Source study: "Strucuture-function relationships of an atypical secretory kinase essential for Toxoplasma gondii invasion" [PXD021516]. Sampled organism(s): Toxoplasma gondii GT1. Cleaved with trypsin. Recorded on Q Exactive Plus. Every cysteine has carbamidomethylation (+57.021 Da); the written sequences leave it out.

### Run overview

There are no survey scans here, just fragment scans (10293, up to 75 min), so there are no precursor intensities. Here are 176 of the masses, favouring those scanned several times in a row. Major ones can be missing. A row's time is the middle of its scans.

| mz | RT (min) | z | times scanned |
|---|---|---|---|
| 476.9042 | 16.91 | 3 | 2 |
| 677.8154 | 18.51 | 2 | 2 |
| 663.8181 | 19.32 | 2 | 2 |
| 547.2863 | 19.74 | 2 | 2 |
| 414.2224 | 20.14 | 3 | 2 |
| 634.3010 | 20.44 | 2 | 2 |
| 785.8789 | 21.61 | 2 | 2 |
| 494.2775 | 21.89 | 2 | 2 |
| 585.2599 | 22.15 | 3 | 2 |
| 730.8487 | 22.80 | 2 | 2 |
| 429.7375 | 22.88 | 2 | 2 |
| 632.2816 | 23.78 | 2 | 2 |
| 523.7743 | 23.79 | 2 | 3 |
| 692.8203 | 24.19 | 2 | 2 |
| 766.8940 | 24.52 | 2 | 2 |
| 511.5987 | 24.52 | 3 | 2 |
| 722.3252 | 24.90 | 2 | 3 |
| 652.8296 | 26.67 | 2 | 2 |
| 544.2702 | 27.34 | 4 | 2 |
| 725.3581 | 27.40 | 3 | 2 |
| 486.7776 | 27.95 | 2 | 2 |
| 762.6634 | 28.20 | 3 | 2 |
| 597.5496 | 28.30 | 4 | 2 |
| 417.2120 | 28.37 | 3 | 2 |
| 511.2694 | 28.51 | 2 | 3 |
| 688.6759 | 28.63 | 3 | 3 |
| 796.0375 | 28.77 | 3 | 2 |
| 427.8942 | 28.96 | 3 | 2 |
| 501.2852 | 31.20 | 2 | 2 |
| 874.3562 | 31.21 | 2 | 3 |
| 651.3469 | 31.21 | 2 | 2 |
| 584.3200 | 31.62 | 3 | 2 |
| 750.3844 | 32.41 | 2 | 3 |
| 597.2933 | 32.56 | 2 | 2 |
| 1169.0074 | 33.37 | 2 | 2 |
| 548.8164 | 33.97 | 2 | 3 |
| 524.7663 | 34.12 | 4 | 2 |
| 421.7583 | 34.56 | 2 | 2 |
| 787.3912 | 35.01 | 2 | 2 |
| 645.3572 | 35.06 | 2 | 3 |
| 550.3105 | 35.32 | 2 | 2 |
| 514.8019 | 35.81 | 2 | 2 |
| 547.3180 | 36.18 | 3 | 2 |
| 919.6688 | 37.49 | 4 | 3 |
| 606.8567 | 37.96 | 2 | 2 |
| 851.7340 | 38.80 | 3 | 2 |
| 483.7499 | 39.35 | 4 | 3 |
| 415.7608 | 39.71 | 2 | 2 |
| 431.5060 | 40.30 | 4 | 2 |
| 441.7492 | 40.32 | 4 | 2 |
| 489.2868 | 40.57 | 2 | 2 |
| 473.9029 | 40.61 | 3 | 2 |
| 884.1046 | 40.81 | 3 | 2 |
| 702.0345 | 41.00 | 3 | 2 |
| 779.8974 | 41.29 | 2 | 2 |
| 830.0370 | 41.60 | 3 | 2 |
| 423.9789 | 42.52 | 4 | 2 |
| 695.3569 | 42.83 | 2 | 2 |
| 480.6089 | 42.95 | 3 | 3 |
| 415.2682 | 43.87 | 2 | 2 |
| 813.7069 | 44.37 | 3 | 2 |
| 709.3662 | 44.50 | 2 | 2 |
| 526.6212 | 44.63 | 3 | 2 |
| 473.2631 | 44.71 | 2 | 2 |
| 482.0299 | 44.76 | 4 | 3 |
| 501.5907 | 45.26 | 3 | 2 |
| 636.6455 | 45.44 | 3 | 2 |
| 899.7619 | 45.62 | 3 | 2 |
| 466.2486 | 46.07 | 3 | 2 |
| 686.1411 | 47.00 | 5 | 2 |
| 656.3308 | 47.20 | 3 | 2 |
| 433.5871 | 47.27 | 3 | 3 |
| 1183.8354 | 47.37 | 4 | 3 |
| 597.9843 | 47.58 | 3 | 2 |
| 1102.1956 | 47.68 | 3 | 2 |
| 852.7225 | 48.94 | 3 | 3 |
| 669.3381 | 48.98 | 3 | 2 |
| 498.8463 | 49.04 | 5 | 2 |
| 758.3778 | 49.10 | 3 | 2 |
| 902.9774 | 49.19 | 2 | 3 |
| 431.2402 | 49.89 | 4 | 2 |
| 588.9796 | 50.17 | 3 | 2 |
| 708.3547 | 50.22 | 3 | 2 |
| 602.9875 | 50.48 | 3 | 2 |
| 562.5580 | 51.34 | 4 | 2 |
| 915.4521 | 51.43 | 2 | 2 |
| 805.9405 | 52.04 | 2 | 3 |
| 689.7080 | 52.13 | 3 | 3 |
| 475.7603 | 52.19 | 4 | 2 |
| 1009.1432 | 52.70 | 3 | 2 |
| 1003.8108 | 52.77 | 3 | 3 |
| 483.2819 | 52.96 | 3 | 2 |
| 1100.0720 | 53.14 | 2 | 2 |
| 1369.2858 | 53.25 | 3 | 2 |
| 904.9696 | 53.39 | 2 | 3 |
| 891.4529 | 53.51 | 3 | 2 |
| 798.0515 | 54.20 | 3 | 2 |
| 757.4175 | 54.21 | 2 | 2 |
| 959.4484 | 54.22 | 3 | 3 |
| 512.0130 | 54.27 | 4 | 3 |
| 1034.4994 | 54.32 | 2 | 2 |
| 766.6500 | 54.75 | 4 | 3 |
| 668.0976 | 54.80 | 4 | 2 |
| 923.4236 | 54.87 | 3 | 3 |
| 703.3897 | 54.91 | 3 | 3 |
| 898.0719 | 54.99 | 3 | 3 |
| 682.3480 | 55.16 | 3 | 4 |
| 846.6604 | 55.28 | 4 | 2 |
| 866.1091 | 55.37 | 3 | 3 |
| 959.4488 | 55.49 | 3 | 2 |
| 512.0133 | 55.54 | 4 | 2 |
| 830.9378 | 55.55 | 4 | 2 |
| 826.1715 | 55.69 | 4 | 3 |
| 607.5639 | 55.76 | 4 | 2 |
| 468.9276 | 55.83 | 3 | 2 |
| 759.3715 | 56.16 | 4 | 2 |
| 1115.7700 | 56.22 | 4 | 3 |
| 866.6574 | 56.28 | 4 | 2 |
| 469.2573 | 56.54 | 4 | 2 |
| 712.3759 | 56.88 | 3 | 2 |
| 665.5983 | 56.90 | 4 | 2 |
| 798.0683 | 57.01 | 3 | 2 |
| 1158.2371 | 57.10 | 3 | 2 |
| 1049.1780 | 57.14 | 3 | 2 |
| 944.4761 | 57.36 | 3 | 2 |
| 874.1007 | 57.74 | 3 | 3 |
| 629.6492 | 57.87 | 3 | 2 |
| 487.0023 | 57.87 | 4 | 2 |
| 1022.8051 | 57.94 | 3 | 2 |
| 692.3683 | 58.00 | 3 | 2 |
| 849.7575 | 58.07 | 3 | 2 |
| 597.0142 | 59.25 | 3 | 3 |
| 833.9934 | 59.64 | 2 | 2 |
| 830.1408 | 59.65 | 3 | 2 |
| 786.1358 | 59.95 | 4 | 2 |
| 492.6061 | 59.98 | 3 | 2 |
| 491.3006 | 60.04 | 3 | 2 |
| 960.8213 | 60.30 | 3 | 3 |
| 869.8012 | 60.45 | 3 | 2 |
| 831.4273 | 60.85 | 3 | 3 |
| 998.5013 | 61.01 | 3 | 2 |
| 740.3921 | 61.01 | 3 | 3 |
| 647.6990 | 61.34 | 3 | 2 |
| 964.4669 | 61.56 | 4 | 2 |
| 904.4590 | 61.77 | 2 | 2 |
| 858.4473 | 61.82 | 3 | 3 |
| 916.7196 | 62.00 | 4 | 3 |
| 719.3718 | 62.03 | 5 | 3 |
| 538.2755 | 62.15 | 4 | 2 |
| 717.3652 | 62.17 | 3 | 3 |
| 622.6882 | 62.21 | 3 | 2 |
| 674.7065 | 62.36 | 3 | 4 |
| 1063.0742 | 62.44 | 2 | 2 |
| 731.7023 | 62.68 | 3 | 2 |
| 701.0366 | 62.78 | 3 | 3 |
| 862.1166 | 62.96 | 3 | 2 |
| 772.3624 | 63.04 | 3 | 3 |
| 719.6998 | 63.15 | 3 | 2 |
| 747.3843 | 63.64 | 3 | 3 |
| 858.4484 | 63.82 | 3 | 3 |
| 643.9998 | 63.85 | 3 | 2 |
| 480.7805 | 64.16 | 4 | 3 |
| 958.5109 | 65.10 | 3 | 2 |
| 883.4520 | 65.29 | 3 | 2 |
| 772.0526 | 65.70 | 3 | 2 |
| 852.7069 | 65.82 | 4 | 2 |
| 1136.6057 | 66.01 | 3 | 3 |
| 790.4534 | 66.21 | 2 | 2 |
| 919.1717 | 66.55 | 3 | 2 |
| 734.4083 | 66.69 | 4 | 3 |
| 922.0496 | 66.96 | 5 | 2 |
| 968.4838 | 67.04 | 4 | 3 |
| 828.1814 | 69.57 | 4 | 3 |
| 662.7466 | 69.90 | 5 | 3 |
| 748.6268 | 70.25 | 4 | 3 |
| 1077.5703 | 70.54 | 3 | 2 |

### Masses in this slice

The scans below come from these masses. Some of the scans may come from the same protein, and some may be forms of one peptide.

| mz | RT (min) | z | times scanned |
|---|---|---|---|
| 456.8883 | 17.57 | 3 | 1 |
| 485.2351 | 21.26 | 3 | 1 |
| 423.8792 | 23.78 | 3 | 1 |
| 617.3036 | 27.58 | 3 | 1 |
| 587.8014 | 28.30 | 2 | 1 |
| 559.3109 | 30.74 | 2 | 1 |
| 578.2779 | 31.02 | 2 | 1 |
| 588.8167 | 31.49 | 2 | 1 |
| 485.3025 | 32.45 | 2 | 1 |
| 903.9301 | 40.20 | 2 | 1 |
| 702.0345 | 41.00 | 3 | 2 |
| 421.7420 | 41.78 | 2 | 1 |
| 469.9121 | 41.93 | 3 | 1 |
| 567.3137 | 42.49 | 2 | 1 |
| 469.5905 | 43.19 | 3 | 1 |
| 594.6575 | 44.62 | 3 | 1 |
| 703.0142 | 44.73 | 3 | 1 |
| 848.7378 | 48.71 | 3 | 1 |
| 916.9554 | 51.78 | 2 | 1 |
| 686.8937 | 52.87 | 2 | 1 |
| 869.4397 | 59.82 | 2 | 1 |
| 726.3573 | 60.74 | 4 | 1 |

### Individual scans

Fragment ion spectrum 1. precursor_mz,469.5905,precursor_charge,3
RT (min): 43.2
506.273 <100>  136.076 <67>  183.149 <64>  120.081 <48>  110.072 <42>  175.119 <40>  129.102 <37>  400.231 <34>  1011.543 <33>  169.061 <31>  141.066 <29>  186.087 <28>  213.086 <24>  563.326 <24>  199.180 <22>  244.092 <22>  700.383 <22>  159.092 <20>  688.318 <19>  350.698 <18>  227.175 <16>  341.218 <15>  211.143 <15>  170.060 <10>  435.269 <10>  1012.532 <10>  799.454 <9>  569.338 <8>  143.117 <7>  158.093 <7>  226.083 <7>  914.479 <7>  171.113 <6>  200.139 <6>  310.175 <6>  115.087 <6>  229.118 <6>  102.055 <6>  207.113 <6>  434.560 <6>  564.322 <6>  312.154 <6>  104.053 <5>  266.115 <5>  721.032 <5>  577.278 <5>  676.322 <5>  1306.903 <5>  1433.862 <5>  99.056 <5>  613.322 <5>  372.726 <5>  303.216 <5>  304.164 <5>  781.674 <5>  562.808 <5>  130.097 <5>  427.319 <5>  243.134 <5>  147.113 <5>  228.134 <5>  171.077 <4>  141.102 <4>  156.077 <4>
ID: ANPLPDVHQFLR
Reliability: 99%
Lower-ranked matches: -
From: AMP deaminase (TGGT1_234280, S7UWB4)
Assigned peaks: 110.072 = Imm-H, 120.081 = Imm-F, 158.093 = a2, 169.061 = b2-NH3, 175.119 = y1, 183.149 = internal PL-CO, 186.087 = b2, 211.143 = internal PL, 213.086 = internal PD, 266.115 = b3-NH3, 312.154 = internal PDV, 350.698 = y5²⁺, 400.231 = y6²⁺, 435.269 = y3, 506.273 = y8²⁺, 562.808 = y9²⁺, 563.326 = y4, 700.383 = y5, 799.454 = y6, 914.479 = y7, 1011.543 = y8

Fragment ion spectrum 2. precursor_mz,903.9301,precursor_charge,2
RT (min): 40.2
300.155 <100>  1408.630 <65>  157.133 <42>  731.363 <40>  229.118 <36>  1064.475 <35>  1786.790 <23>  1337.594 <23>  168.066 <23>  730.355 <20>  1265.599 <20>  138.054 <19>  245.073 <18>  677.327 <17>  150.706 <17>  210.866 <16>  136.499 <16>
ID: DLAVASSVCDESVEAVR
Reliability: 90%
Lower-ranked matches: -
From: AMP deaminase (TGGT1_234280, S7UWB4)
Assigned peaks: 229.118 = b2, 300.155 = b3, 1064.475 = y9, 1337.594 = y12, 1408.630 = y13

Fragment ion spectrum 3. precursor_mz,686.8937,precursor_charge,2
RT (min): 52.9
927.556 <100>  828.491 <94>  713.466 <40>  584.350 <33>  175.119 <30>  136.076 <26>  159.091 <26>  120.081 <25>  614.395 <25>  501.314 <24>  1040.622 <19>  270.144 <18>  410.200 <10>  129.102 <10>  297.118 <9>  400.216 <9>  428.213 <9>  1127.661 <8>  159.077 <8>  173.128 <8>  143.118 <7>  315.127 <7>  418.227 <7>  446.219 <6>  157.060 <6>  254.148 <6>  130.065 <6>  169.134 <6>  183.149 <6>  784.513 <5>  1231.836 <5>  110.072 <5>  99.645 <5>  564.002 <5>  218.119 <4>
ID: ASSSLVDVINVLR
Reliability: 99%
Lower-ranked matches: -
From: cAMP-dependent protein kinase (TGRH88_021190, Q1JSD9)
Assigned peaks: 159.077 = b2, 175.119 = y1, 315.127 = b4-H2O, 418.227 = a5, 428.213 = b5-H2O, 446.219 = b5, 501.314 = y4, 614.395 = y5, 713.466 = y6, 828.491 = y7, 927.556 = y8, 1127.661 = y10

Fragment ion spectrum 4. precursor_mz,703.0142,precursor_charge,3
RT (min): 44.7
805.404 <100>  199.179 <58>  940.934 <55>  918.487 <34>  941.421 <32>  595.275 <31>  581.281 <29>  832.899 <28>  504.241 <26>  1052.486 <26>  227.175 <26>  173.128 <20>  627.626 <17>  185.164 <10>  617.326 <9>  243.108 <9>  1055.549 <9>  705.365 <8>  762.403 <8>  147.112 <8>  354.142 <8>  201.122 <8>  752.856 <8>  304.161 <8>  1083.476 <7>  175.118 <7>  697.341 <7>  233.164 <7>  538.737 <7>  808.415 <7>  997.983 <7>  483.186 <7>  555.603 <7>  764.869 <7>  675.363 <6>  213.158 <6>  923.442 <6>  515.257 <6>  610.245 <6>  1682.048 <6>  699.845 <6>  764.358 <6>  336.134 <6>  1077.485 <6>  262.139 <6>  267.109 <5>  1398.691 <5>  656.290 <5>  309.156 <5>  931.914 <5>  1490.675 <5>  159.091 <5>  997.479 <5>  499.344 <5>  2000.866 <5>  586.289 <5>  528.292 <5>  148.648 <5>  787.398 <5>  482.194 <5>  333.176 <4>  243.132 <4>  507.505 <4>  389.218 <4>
ID: ILSEHEVEDHLTSIAERE
Reliability: 99%
Lower-ranked matches: -
From: Putative proteasome subunit alpha1 (TGGT1_242290, A0A125YL90)
Assigned peaks: 173.128 = internal LS-CO, 199.179 = a2, 201.122 = internal LS, 227.175 = b2, 267.109 = internal EH, 304.161 = y2, 354.142 = internal SEH, 483.186 = internal SEHE, 504.241 = y4, 595.275 = b10²⁺, 617.326 = y5, 627.626 = y16³⁺, 697.341 = precursor-NH3³⁺, 699.845 = y12²⁺, 764.358 = y13²⁺, 787.398 = y7-H2O, 805.404 = y7, 808.415 = b7, 832.899 = y14²⁺, 918.487 = y8, 940.934 = y16²⁺, 997.479 = y17²⁺, 997.983 = y17²⁺+i, 1052.486 = b9, 1055.549 = y9, 1398.691 = y12

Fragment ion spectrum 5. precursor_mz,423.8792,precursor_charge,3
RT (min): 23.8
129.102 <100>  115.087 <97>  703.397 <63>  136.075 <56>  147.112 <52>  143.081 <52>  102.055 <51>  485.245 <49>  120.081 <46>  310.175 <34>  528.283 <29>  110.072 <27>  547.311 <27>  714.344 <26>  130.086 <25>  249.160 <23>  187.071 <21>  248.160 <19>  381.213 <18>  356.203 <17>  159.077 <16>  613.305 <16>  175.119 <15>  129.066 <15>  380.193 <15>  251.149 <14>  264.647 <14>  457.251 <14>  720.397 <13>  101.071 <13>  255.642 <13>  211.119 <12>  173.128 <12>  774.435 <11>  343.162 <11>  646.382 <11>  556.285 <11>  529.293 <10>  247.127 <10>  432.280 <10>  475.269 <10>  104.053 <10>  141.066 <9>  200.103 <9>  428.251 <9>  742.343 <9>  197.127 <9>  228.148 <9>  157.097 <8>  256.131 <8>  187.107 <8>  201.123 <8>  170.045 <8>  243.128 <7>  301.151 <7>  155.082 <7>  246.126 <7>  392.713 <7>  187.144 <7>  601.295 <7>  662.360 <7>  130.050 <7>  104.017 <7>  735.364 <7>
ID: ARQEAGEFAYK
Reliability: 99%
Lower-ranked matches: -
From: Putative proteasome subunit alpha1 (TGGT1_242290, A0A125YL90)
Assigned peaks: 101.071 = Imm-Q, 102.055 = Imm-E, 120.081 = Imm-F, 129.102 = y1-H2O, 130.086 = y1-NH3, 136.075 = Imm-Y, 147.112 = y1, 211.119 = b2-NH3, 228.148 = b2, 243.128 = b4²⁺, 256.131 = y4-NH3²⁺, 264.647 = y4²⁺, 310.175 = y2, 356.203 = b3, 381.213 = y3, 457.251 = a4, 485.245 = b4, 528.283 = y4, 556.285 = b5, 613.305 = b6, 714.344 = y6, 742.343 = b7

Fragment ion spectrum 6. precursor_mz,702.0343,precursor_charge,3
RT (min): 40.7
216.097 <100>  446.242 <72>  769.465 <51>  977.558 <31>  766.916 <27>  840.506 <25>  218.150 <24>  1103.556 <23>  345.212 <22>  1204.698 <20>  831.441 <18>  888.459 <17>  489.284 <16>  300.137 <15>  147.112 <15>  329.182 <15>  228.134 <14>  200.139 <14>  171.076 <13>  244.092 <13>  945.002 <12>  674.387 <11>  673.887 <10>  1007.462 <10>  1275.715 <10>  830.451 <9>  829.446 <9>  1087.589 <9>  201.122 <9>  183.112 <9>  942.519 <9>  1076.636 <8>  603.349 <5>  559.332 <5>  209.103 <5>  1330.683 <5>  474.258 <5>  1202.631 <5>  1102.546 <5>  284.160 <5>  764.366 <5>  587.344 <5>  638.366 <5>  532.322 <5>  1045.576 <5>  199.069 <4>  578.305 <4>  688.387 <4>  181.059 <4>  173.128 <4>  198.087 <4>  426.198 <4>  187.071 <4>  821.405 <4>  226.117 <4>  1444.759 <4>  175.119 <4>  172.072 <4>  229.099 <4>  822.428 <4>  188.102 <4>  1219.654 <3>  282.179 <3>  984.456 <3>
ID: TNLNEGEAAGAVHAPLLPMAK
Reliability: 99%
Lower-ranked matches: -
From: DnaJ family Sec63 protein (TGGT1_260630, A0A125YNT8)
Assigned peaks: 147.112 = y1, 187.071 = internal EG, 188.102 = a2, 198.087 = b2-H2O, 199.069 = b2-NH3, 200.139 = y2-H2O, 201.122 = y2-NH3, 209.103 = internal HA, 216.097 = b2, 218.150 = y2, 228.134 = internal NL, 229.099 = internal PM, 244.092 = internal NE, 282.179 = internal APL, 300.137 = internal PMA, 329.182 = b3, 426.198 = b4-NH3, 446.242 = y4, 489.284 = y9²⁺, 559.332 = y5, 638.366 = y13²⁺, 673.887 = y14²⁺, 674.387 = y14²⁺+i, 766.916 = y16²⁺, 769.465 = y7, 822.428 = y17-H2O²⁺, 831.441 = y17²⁺, 840.506 = y8, 888.459 = y18²⁺, 945.002 = y19²⁺, 977.558 = y9, 1076.636 = y10, 1204.698 = y12, 1275.715 = y13

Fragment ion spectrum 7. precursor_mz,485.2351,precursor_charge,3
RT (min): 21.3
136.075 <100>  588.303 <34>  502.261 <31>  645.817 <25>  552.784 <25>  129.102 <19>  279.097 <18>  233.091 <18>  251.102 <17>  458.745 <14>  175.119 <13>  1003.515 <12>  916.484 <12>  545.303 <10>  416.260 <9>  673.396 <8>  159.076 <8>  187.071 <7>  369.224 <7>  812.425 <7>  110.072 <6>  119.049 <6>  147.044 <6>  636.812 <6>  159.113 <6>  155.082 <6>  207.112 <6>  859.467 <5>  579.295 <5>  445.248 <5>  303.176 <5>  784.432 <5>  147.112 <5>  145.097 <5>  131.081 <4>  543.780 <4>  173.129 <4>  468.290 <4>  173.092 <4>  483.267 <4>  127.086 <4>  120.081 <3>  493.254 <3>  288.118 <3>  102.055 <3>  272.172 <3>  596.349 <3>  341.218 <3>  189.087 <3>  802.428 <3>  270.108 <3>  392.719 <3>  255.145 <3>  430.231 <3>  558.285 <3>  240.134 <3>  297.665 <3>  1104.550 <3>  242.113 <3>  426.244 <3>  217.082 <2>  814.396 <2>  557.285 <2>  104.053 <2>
ID: YDATSGGEKEIQR
Reliability: 99%
Lower-ranked matches: -
From: 26S proteasome regulatory subunit 4 homolog (TGGT1_267080, A0A125YSZ9)
Assigned peaks: 102.055 = Imm-E, 136.075 = Imm-Y, 145.097 = internal AT-CO, 155.082 = internal AT-H2O, 173.092 = internal AT, 175.119 = y1, 187.071 = internal DA, 189.087 = internal TS, 251.102 = a2, 270.108 = internal DAT-H2O, 279.097 = b2, 288.118 = internal DAT, 303.176 = y2, 392.719 = y6-H2O²⁺, 416.260 = y3, 430.231 = y7²⁺, 458.745 = y8²⁺, 493.254 = y9-H2O²⁺, 502.261 = y9²⁺, 543.780 = y10-H2O²⁺, 545.303 = y4, 552.784 = y10²⁺, 579.295 = y11-H2O²⁺, 588.303 = y11²⁺, 636.812 = y12-H2O²⁺, 645.817 = y12²⁺, 673.396 = y5, 784.432 = y6-H2O, 859.467 = y7, 916.484 = y8, 1003.515 = y9
Probable co-eluting peptide: SASELNPPR (2+, m/z 485.75): 159.076 = b2, 272.172 = y2, 369.224 = y3, 483.267 = y4, 596.349 = y5, 812.425 = y7

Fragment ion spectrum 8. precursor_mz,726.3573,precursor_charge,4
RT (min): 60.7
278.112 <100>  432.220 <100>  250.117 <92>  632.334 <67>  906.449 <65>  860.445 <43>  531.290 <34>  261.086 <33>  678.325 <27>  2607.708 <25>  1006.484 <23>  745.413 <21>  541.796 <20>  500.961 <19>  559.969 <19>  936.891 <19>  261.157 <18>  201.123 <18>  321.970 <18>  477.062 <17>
ID: NYSPYYNTIDDLKDQIVDLTVGNNK
Reliability: 90%
Lower-ranked matches: -
From: Keratin, type I cytoskeletal 9 (KRT9, P35527, Homo sapiens) (or a close relative), a common contaminant
Assigned peaks: 201.123 = internal TV, 250.117 = a2, 261.086 = b2-NH3, 261.157 = y2, 278.112 = b2, 432.220 = y4, 531.290 = y5, 632.334 = y6, 745.413 = y7, 860.445 = y8

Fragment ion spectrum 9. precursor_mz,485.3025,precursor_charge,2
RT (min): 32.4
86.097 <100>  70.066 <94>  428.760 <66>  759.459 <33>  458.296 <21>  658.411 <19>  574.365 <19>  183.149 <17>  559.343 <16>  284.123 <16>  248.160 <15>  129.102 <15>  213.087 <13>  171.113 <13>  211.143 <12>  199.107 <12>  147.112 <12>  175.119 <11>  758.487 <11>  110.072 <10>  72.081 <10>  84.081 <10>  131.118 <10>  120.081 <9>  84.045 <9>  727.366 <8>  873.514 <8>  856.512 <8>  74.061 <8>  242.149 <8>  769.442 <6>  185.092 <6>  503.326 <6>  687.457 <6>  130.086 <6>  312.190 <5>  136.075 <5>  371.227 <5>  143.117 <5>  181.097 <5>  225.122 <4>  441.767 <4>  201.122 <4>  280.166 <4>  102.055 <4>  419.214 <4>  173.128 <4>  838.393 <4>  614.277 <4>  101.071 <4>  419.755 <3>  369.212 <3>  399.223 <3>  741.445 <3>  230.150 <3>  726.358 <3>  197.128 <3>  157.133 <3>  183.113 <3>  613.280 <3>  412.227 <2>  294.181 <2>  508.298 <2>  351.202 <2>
ID: LPTVTPITK
Reliability: 99%
Lower-ranked matches: -
From: 26S proteasome regulatory subunit 4 homolog (TGGT1_267080, A0A125YSZ9)
Assigned peaks: 70.066 = Imm-P, 72.081 = Imm-V, 74.061 = Imm-T, 84.081 = Imm-K-NH3, 86.097 = Imm-L/I, 129.102 = y1-H2O, 130.086 = y1-NH3, 147.112 = y1, 171.113 = internal PT-CO, 173.128 = internal TV-CO, 181.097 = internal PT-H2O, 183.113 = internal TV-H2O, 183.149 = a2, 199.107 = internal PT, 201.122 = internal TV, 211.143 = b2, 230.150 = y2-H2O, 248.160 = y2, 294.181 = b3-H2O, 312.190 = b3, 371.227 = y7-H2O²⁺, 399.223 = internal PTVT, 419.755 = y8-H2O²⁺, 428.760 = y8²⁺, 458.296 = y4, 559.343 = y5, 658.411 = y6, 741.445 = y7-H2O, 759.459 = y7, 856.512 = y8

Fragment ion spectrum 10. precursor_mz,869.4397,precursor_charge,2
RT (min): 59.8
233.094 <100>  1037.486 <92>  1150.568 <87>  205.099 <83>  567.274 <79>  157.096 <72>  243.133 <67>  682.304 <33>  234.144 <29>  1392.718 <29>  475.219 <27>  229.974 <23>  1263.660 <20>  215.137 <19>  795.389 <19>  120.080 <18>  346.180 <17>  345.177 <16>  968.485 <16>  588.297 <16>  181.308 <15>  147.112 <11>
ID: TMLELLNQLDGFESK
Reliability: 99%
Lower-ranked matches: -
From: 26S proteasome regulatory subunit 4 homolog (TGGT1_267080, A0A125YSZ9)
Assigned peaks: 120.080 = Imm-F, 147.112 = y1, 205.099 = a2, 215.137 = internal LE-CO, 233.094 = b2, 234.144 = y2, 243.133 = internal LE, 345.177 = y3-H2O, 346.180 = b3, 475.219 = b4, 567.274 = y5, 588.297 = b5, 682.304 = y6, 795.389 = y7, 1037.486 = y9, 1150.568 = y10, 1263.660 = y11

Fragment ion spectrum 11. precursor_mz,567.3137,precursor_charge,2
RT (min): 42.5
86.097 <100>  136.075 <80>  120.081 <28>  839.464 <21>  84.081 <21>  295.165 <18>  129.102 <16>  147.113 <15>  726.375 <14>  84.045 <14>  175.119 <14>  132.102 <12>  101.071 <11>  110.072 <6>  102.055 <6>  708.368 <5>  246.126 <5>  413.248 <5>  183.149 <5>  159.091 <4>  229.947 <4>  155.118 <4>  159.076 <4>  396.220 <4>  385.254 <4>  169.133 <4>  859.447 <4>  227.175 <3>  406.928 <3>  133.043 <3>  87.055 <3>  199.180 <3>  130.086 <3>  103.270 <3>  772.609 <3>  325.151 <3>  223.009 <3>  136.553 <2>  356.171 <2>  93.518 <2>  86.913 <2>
ID: KGNIPESLYL
Reliability: 90%
Lower-ranked matches: -
From: 26S proteasome regulatory subunit 4 homolog (TGGT1_267080, A0A125YSZ9)
Assigned peaks: 84.045 = Imm-E-H2O, 84.081 = Imm-K-NH3, 86.097 = Imm-L/I, 87.055 = Imm-N, 102.055 = Imm-E, 132.102 = y1, 136.075 = Imm-Y, 295.165 = y2, 385.254 = a4, 396.220 = b4-NH3, 413.248 = b4, 708.368 = b7-H2O, 726.375 = b7, 839.464 = b8

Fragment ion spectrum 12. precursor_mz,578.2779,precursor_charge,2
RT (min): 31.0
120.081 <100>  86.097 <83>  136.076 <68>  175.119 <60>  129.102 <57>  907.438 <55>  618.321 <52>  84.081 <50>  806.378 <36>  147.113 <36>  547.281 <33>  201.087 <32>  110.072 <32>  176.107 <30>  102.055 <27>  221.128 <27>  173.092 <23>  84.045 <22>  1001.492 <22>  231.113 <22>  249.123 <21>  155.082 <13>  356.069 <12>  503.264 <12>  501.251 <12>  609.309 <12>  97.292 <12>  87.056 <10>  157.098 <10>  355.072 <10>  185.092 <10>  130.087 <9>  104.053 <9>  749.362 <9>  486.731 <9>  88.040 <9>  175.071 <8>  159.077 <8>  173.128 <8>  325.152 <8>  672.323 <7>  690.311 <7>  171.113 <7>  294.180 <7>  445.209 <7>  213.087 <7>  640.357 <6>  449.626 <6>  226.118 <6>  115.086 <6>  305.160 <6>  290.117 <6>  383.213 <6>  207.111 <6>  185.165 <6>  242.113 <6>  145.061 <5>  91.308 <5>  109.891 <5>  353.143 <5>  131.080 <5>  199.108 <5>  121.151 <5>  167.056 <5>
ID: FTTGMAGVTDR
Reliability: 99%
Lower-ranked matches: -
From: cAMP-dependent protein kinase (TGRH88_021190, Q1JSD9)
Assigned peaks: 88.040 = Imm-D, 104.053 = Imm-M, 120.081 = Imm-F, 175.119 = y1, 221.128 = a2, 231.113 = b2-H2O, 249.123 = b2, 290.117 = internal TGM, 445.209 = y9-H2O²⁺, 547.281 = y5, 618.321 = y6, 749.362 = y7, 806.378 = y8, 907.438 = y9

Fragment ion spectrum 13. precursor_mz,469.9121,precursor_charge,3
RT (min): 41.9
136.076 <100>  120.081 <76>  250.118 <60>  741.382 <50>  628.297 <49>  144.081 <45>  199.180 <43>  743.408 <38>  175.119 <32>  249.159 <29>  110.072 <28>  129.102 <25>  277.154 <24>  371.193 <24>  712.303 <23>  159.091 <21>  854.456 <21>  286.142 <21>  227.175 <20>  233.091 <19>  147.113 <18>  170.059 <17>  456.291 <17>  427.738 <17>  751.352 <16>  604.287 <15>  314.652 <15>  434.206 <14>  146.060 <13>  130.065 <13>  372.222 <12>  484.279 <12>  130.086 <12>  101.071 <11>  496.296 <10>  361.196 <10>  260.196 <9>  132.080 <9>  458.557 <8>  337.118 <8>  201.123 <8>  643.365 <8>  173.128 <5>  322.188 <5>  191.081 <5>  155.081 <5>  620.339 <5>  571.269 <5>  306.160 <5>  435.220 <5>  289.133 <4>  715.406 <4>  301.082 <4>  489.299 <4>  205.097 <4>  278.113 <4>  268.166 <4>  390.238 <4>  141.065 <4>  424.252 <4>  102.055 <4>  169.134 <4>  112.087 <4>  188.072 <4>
ID: NYYLILGHMQR
Reliability: 95%
Lower-ranked matches: -
From: DnaJ family Sec63 protein (TGGT1_260630, A0A125YNT8)
Assigned peaks: 101.071 = Imm-Q, 110.072 = Imm-H, 112.087 = Imm-R-NH3, 136.076 = Imm-Y, 175.119 = y1, 250.118 = a2, 278.113 = b2, 286.142 = y4²⁺, 314.652 = y5²⁺, 371.193 = y6²⁺, 390.238 = internal YLI, 427.738 = y7²⁺, 484.279 = y8²⁺, 628.297 = y5, 741.382 = y6

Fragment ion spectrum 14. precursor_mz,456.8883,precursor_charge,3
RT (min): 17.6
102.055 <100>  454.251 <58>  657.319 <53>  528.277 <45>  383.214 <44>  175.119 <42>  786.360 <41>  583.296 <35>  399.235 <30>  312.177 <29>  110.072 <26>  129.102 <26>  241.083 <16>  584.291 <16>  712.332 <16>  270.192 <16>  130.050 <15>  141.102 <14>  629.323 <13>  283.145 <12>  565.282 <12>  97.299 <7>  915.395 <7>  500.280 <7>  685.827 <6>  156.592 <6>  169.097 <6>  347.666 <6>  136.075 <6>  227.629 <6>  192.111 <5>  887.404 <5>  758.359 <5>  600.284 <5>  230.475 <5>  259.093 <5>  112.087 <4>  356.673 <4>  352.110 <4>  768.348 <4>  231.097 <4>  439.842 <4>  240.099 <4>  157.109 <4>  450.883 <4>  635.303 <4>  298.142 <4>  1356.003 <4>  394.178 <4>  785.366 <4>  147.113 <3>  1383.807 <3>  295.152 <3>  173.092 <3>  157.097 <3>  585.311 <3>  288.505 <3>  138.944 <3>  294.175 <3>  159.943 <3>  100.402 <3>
ID: RLEEEEEAAHR
Reliability: 99%
Lower-ranked matches: -
From: Gliding-associated protein GAP70 (GAP70, S7V3S7)
Assigned peaks: 102.055 = Imm-E, 110.072 = Imm-H, 112.087 = Imm-R-NH3, 156.592 = y2²⁺, 157.109 = y1-H2O, 175.119 = y1, 192.111 = y3²⁺, 227.629 = y4²⁺, 231.097 = internal EE-CO, 241.083 = internal EE-H2O, 259.093 = internal EE, 270.192 = b2, 283.145 = y5-H2O²⁺, 295.152 = y2-NH3, 312.177 = y2, 347.666 = y6-H2O²⁺, 356.673 = y6²⁺, 383.214 = y3, 399.235 = b3, 450.883 = precursor-H2O³⁺, 454.251 = y4, 500.280 = a4, 528.277 = b4, 565.282 = y5-H2O, 583.296 = y5, 629.323 = a5, 657.319 = b5, 712.332 = y6, 768.348 = b6-H2O, 786.360 = b6, 887.404 = a7, 915.395 = b7

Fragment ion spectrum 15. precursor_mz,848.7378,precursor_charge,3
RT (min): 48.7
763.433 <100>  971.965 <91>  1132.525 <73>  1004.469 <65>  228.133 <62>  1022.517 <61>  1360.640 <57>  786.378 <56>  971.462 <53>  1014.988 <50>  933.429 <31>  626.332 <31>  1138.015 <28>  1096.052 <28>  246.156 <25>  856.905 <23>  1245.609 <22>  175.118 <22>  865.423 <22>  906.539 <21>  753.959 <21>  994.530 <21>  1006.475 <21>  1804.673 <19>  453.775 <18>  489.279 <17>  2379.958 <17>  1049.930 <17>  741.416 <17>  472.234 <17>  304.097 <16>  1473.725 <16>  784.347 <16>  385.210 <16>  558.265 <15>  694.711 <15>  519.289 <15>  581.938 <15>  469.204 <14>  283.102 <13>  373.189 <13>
ID: GLVDMSPDQQLDIQAFCHQVSR
Reliability: 99%
Lower-ranked matches: -
From: DnaJ family Sec63 protein (TGGT1_260630, A0A125YNT8)
Assigned peaks: 175.118 = y1, 228.133 = internal QV, 385.210 = b4, 469.204 = internal PDQQ, 489.279 = y4, 626.332 = y5, 786.378 = y6, 856.905 = y14-NH3²⁺, 865.423 = y14²⁺, 933.429 = y7, 971.462 = y16²⁺, 971.965 = y16²⁺+i, 1004.469 = y8, 1006.475 = y17-NH3²⁺, 1014.988 = y17²⁺, 1132.525 = y9, 1138.015 = y19²⁺, 1245.609 = y10, 1360.640 = y11, 1473.725 = y12

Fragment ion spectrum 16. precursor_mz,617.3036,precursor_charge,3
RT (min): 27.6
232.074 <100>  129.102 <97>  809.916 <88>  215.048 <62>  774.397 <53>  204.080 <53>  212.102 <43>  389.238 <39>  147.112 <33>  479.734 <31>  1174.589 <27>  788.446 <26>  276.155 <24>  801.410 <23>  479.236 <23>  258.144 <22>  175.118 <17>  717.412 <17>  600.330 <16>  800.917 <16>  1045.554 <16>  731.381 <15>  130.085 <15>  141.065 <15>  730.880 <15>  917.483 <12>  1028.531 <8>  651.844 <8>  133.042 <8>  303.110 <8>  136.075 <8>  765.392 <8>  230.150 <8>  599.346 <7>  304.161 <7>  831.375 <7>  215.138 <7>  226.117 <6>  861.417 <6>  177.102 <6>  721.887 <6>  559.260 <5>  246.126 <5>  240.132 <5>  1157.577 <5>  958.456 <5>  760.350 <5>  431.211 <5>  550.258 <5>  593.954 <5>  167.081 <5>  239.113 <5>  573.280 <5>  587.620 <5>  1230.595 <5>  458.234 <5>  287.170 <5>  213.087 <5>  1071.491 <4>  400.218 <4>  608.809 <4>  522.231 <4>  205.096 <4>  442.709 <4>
ID: ACASGTKEQEATNILEK
Reliability: 99%
Lower-ranked matches: -
From: Putative proteasome subunit alpha1 (TGGT1_242290, A0A125YL90)
Assigned peaks: 129.102 = y1-H2O, 130.085 = y1-NH3, 133.042 = Imm-C(cam), 147.112 = y1, 204.080 = a2, 230.150 = internal TK, 232.074 = b2, 258.144 = y2-H2O, 276.155 = y2, 287.170 = internal GTK, 303.110 = b3, 389.238 = y3, 400.218 = internal ATNI, 651.844 = y11²⁺, 717.412 = y6, 730.880 = y13²⁺, 731.381 = y13²⁺+i, 765.392 = y14-H2O²⁺, 774.397 = y14²⁺, 788.446 = y7, 800.917 = y15-H2O²⁺, 801.410 = y15-NH3²⁺, 809.916 = y15²⁺, 917.483 = y8, 1028.531 = y9-NH3, 1045.554 = y9, 1174.589 = y10

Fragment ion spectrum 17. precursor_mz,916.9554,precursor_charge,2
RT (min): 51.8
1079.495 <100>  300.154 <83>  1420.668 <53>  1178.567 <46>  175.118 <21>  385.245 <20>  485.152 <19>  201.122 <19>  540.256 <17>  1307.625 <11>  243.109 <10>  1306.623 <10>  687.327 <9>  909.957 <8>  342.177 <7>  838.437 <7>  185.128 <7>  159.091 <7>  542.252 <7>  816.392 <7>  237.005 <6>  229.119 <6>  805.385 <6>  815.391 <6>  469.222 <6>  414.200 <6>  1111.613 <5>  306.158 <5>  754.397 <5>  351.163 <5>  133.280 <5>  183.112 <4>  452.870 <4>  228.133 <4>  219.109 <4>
ID: IADINQVYTQFAYMR
Reliability: 99%
Lower-ranked matches: -
From: Putative proteasome subunit alpha1 (TGGT1_242290, A0A125YL90)
Assigned peaks: 175.118 = y1, 185.128 = b2, 201.122 = internal DI-CO, 228.133 = internal IN, 229.119 = internal DI, 243.109 = internal NQ, 300.154 = b3, 306.158 = y2, 342.177 = internal NQV, 414.200 = internal ADIN, 469.222 = y3, 540.256 = y4, 687.327 = y5, 815.391 = y6, 1079.495 = y8, 1178.567 = y9, 1306.623 = y10, 1307.625 = y10+i, 1420.668 = y11

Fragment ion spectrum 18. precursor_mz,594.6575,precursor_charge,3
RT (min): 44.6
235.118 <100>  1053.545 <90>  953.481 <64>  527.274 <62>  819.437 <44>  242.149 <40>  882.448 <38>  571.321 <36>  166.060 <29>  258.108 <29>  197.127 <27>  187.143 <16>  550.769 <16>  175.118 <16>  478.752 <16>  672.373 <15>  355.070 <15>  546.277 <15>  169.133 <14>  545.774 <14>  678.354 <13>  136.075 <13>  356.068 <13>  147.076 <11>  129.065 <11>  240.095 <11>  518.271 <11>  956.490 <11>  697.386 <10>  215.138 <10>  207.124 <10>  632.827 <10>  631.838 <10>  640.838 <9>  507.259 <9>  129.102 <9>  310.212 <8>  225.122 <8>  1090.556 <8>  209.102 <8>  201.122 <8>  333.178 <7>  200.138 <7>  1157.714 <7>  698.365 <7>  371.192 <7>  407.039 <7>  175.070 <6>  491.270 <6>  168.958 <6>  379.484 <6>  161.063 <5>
ID: SSTLLQVPHFTPEAVR
Reliability: 99%
Lower-ranked matches: -
From: DnaJ family Sec63 protein (TGGT1_260630, A0A125YNT8)
Assigned peaks: 147.076 = a2, 175.070 = b2, 175.118 = y1, 258.108 = b3-H2O, 371.192 = b4-H2O, 478.752 = y8²⁺, 518.271 = y9-H2O²⁺, 527.274 = y9²⁺, 571.321 = y5, 631.838 = y11-H2O²⁺, 640.838 = y11²⁺, 672.373 = y6, 697.386 = y12²⁺, 819.437 = y7, 956.490 = y8, 1053.545 = y9

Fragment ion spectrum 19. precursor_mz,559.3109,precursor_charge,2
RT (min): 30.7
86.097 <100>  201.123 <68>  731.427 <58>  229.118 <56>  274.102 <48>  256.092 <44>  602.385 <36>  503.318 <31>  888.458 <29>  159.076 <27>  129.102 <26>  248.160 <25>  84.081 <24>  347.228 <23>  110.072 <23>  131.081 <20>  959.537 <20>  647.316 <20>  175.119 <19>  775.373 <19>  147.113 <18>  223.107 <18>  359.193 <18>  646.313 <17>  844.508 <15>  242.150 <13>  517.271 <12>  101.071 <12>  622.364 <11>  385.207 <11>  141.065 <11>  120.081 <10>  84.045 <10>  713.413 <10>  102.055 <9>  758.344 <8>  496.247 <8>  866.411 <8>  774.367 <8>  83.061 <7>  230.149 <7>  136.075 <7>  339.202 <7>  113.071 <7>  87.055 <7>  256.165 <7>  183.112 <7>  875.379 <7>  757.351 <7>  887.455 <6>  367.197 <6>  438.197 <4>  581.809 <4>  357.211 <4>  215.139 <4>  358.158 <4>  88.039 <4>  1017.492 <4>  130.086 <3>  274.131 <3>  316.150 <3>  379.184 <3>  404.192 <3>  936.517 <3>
ID: ASDIEVGVVTK
Reliability: 99%
Lower-ranked matches: -
From: Putative proteasome subunit alpha1 (TGGT1_242290, A0A125YL90)
Assigned peaks: 84.045 = Imm-E-H2O, 84.081 = Imm-K-NH3, 86.097 = Imm-L/I, 88.039 = Imm-D, 102.055 = Imm-E, 129.102 = y1-H2O, 130.086 = y1-NH3, 131.081 = a2, 141.065 = b2-H2O, 147.113 = y1, 159.076 = b2, 183.112 = internal VT-H2O, 201.123 = internal VT, 229.118 = internal DI, 230.149 = y2-H2O, 248.160 = y2, 256.092 = b3-H2O, 256.165 = internal VGV, 274.102 = b3, 316.150 = internal SDI, 347.228 = y3, 357.211 = y7-H2O²⁺, 358.158 = internal DIE, 385.207 = internal EVGV, 503.318 = y5, 602.385 = y6, 713.413 = y7-H2O, 731.427 = y7, 844.508 = y8, 959.537 = y9

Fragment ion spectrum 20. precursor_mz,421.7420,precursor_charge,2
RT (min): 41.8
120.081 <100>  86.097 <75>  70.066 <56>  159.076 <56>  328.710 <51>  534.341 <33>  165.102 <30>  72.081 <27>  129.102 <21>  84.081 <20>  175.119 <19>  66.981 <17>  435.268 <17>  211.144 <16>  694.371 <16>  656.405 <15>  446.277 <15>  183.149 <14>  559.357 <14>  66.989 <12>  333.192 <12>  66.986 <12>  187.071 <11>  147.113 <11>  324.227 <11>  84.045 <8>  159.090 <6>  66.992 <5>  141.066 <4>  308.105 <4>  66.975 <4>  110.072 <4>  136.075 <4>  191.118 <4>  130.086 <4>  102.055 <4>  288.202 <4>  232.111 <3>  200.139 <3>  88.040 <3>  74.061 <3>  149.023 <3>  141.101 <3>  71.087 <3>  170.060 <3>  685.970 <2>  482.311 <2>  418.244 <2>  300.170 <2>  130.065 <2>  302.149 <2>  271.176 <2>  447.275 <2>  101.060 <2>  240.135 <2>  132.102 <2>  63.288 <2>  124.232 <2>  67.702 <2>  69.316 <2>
ID: DAPLLWK
Reliability: 85%
Lower-ranked matches: -
From: AMP deaminase (TGGT1_234280, S7UWB4)
Assigned peaks: 70.066 = Imm-P, 84.081 = Imm-K-NH3, 86.097 = Imm-L/I, 88.040 = a1, 129.102 = y1-H2O, 130.086 = y1-NH3, 147.113 = y1, 159.076 = a2, 159.090 = Imm-W, 183.149 = internal PL-CO, 187.071 = b2, 211.144 = internal PL, 300.170 = internal LW, 324.227 = internal PLL, 328.710 = y5²⁺, 333.192 = y2, 446.277 = y3, 559.357 = y4

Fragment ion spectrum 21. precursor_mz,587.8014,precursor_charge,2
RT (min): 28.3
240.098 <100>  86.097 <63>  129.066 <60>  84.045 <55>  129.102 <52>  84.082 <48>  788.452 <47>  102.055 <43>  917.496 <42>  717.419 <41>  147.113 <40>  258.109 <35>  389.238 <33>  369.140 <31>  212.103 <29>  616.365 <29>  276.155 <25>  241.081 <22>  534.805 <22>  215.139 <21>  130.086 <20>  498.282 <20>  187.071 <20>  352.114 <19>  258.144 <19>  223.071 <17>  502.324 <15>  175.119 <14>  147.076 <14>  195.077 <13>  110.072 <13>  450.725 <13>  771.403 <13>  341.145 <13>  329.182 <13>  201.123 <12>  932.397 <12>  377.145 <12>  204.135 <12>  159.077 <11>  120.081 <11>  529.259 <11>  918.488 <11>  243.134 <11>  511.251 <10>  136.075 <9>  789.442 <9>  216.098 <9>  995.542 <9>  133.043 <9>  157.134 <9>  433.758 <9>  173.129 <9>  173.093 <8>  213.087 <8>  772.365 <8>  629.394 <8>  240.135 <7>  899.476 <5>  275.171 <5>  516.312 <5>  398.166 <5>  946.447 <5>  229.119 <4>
Compared with scan 16, this peptide measures about 675.30 Da lighter. Recurring here: that scan's y1, y2, y3, y6, y7 and y8.
ID: EQEATNILEK
Reliability: 99%
Lower-ranked matches: -
From: Putative proteasome subunit alpha1 (TGGT1_242290, A0A125YL90)
Assigned peaks: 84.045 = Imm-E-H2O, 84.082 = Imm-K-NH3, 86.097 = Imm-L/I, 102.055 = a1, 129.102 = y1-H2O, 130.086 = y1-NH3, 147.113 = y1, 173.093 = internal AT, 215.139 = internal LE-CO, 216.098 = internal TN, 240.098 = b2-H2O, 241.081 = b2-NH3, 243.134 = internal LE, 258.109 = b2, 258.144 = y2-H2O, 276.155 = y2, 329.182 = internal TNI, 369.140 = b3-H2O, 389.238 = y3, 502.324 = y4, 616.365 = y5, 717.419 = y6, 788.452 = y7, 899.476 = y8-H2O, 917.496 = y8

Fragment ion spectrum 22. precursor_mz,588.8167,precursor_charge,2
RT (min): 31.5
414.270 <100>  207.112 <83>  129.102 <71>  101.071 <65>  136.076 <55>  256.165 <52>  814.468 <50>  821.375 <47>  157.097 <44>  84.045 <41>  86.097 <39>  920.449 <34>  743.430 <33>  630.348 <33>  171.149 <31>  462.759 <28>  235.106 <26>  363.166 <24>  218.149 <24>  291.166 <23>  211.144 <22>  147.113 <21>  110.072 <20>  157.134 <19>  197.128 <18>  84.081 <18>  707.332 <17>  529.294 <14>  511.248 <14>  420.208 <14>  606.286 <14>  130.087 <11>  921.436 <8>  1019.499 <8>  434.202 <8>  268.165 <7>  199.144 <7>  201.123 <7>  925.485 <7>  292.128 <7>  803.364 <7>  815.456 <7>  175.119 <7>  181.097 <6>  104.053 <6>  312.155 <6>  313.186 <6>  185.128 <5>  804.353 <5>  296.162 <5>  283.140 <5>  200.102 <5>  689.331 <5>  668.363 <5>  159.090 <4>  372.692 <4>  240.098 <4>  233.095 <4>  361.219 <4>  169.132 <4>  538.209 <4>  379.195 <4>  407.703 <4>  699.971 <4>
ID: AYQALTDPVAK
Reliability: 99%
Lower-ranked matches: -
From: DnaJ family Sec63 protein (TGGT1_260630, A0A125YNT8)
Assigned peaks: 84.045 = Imm-Q-NH3, 84.081 = Imm-K-NH3, 86.097 = Imm-L/I, 101.071 = Imm-Q, 129.102 = y1-H2O, 130.087 = y1-NH3, 136.076 = Imm-Y, 147.113 = y1, 157.134 = internal AL-CO, 169.132 = internal PV-CO, 185.128 = internal AL, 197.128 = internal PV, 200.102 = internal QA, 201.123 = y2-NH3, 207.112 = a2, 218.149 = y2, 235.106 = b2, 268.165 = internal PVA, 292.128 = internal YQ, 312.155 = internal DPV, 313.186 = internal QAL, 363.166 = b3, 414.270 = y4, 434.202 = b4, 462.759 = y9-H2O²⁺, 529.294 = y5, 630.348 = y6, 743.430 = y7, 814.468 = y8

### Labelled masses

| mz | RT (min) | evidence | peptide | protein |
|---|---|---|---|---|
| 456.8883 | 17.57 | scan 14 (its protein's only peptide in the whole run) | RLEEEEEAAHR | GAP70 (rests on one peptide) |
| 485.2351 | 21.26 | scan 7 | YDATSGGEKEIQR | 26S proteasome regulatory subunit 4 homolog (A0A125YSZ9) |
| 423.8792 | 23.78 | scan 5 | ARQEAGEFAYK | Putative proteasome subunit alpha1 (A0A125YL90) |
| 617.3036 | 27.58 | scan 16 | ACASGTKEQEATNILEK | Putative proteasome subunit alpha1 (A0A125YL90) |
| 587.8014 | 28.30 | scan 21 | EQEATNILEK | Putative proteasome subunit alpha1 (A0A125YL90) |
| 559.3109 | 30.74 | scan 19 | ASDIEVGVVTK | Putative proteasome subunit alpha1 (A0A125YL90) |
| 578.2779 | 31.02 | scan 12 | FTTGMAGVTDR | cAMP-dependent protein kinase (Q1JSD9) |
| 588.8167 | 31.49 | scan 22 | AYQALTDPVAK | DnaJ family Sec63 protein (A0A125YNT8) |
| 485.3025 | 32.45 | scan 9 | LPTVTPITK | 26S proteasome regulatory subunit 4 homolog (A0A125YSZ9) |
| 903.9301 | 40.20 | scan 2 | DLAVASSVCDESVEAVR | AMP deaminase (S7UWB4) |
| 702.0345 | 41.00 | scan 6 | TNLNEGEAAGAVHAPLLPMAK | DnaJ family Sec63 protein (A0A125YNT8) |
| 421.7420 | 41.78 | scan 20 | DAPLLWK | AMP deaminase (S7UWB4) |
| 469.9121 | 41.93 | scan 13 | NYYLILGHMQR | DnaJ family Sec63 protein (A0A125YNT8) |
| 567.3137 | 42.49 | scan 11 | KGNIPESLYL | 26S proteasome regulatory subunit 4 homolog (A0A125YSZ9) |
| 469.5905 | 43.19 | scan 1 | ANPLPDVHQFLR | AMP deaminase (S7UWB4) |
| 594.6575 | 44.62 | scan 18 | SSTLLQVPHFTPEAVR | DnaJ family Sec63 protein (A0A125YNT8) |
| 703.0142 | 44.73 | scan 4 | ILSEHEVEDHLTSIAERE | Putative proteasome subunit alpha1 (A0A125YL90) |
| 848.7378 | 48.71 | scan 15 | GLVDMSPDQQLDIQAFCHQVSR | DnaJ family Sec63 protein (A0A125YNT8) |
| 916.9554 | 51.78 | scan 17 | IADINQVYTQFAYMR | Putative proteasome subunit alpha1 (A0A125YL90) |
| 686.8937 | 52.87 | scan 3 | ASSSLVDVINVLR | cAMP-dependent protein kinase (Q1JSD9) |
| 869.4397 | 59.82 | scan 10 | TMLELLNQLDGFESK | 26S proteasome regulatory subunit 4 homolog (A0A125YSZ9) |
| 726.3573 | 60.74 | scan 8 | NYSPYYNTIDDLKDQIVDLTVGNNK | KRT9 of Homo sapiens (or a close relative), a contaminant |

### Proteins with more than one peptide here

- Scans 1, 2 and 20: 3 peptides of AMP deaminase (TGGT1_234280, S7UWB4). These scans cover residues 193-209 and 287-305 of its 1159 residues.
- Scans 3 and 12: 2 peptides of cAMP-dependent protein kinase (TGRH88_021190, Q1JSD9). These scans cover residues 182-192 and 356-368 of its 571 residues.
- Scans 4, 5, 16, 17, 19 and 21: 6 peptides of Putative proteasome subunit alpha1 (TGGT1_242290, A0A125YL90). These scans cover residues 101-111, 125-139, 172-188, 219-229 and 236-253 of its 253 residues.
- Scans 6, 13, 15, 18 and 22: 5 peptides of DnaJ family Sec63 protein (TGGT1_260630, A0A125YNT8). These scans cover residues 178-188, 320-330, 388-403, 428-449 and 479-499 of its 675 residues.
- Scans 7, 9, 10 and 11: 4 peptides of 26S proteasome regulatory subunit 4 homolog (TGGT1_267080, A0A125YSZ9). These scans cover residues 50-58, 296-323 and 432-441 of its 441 residues.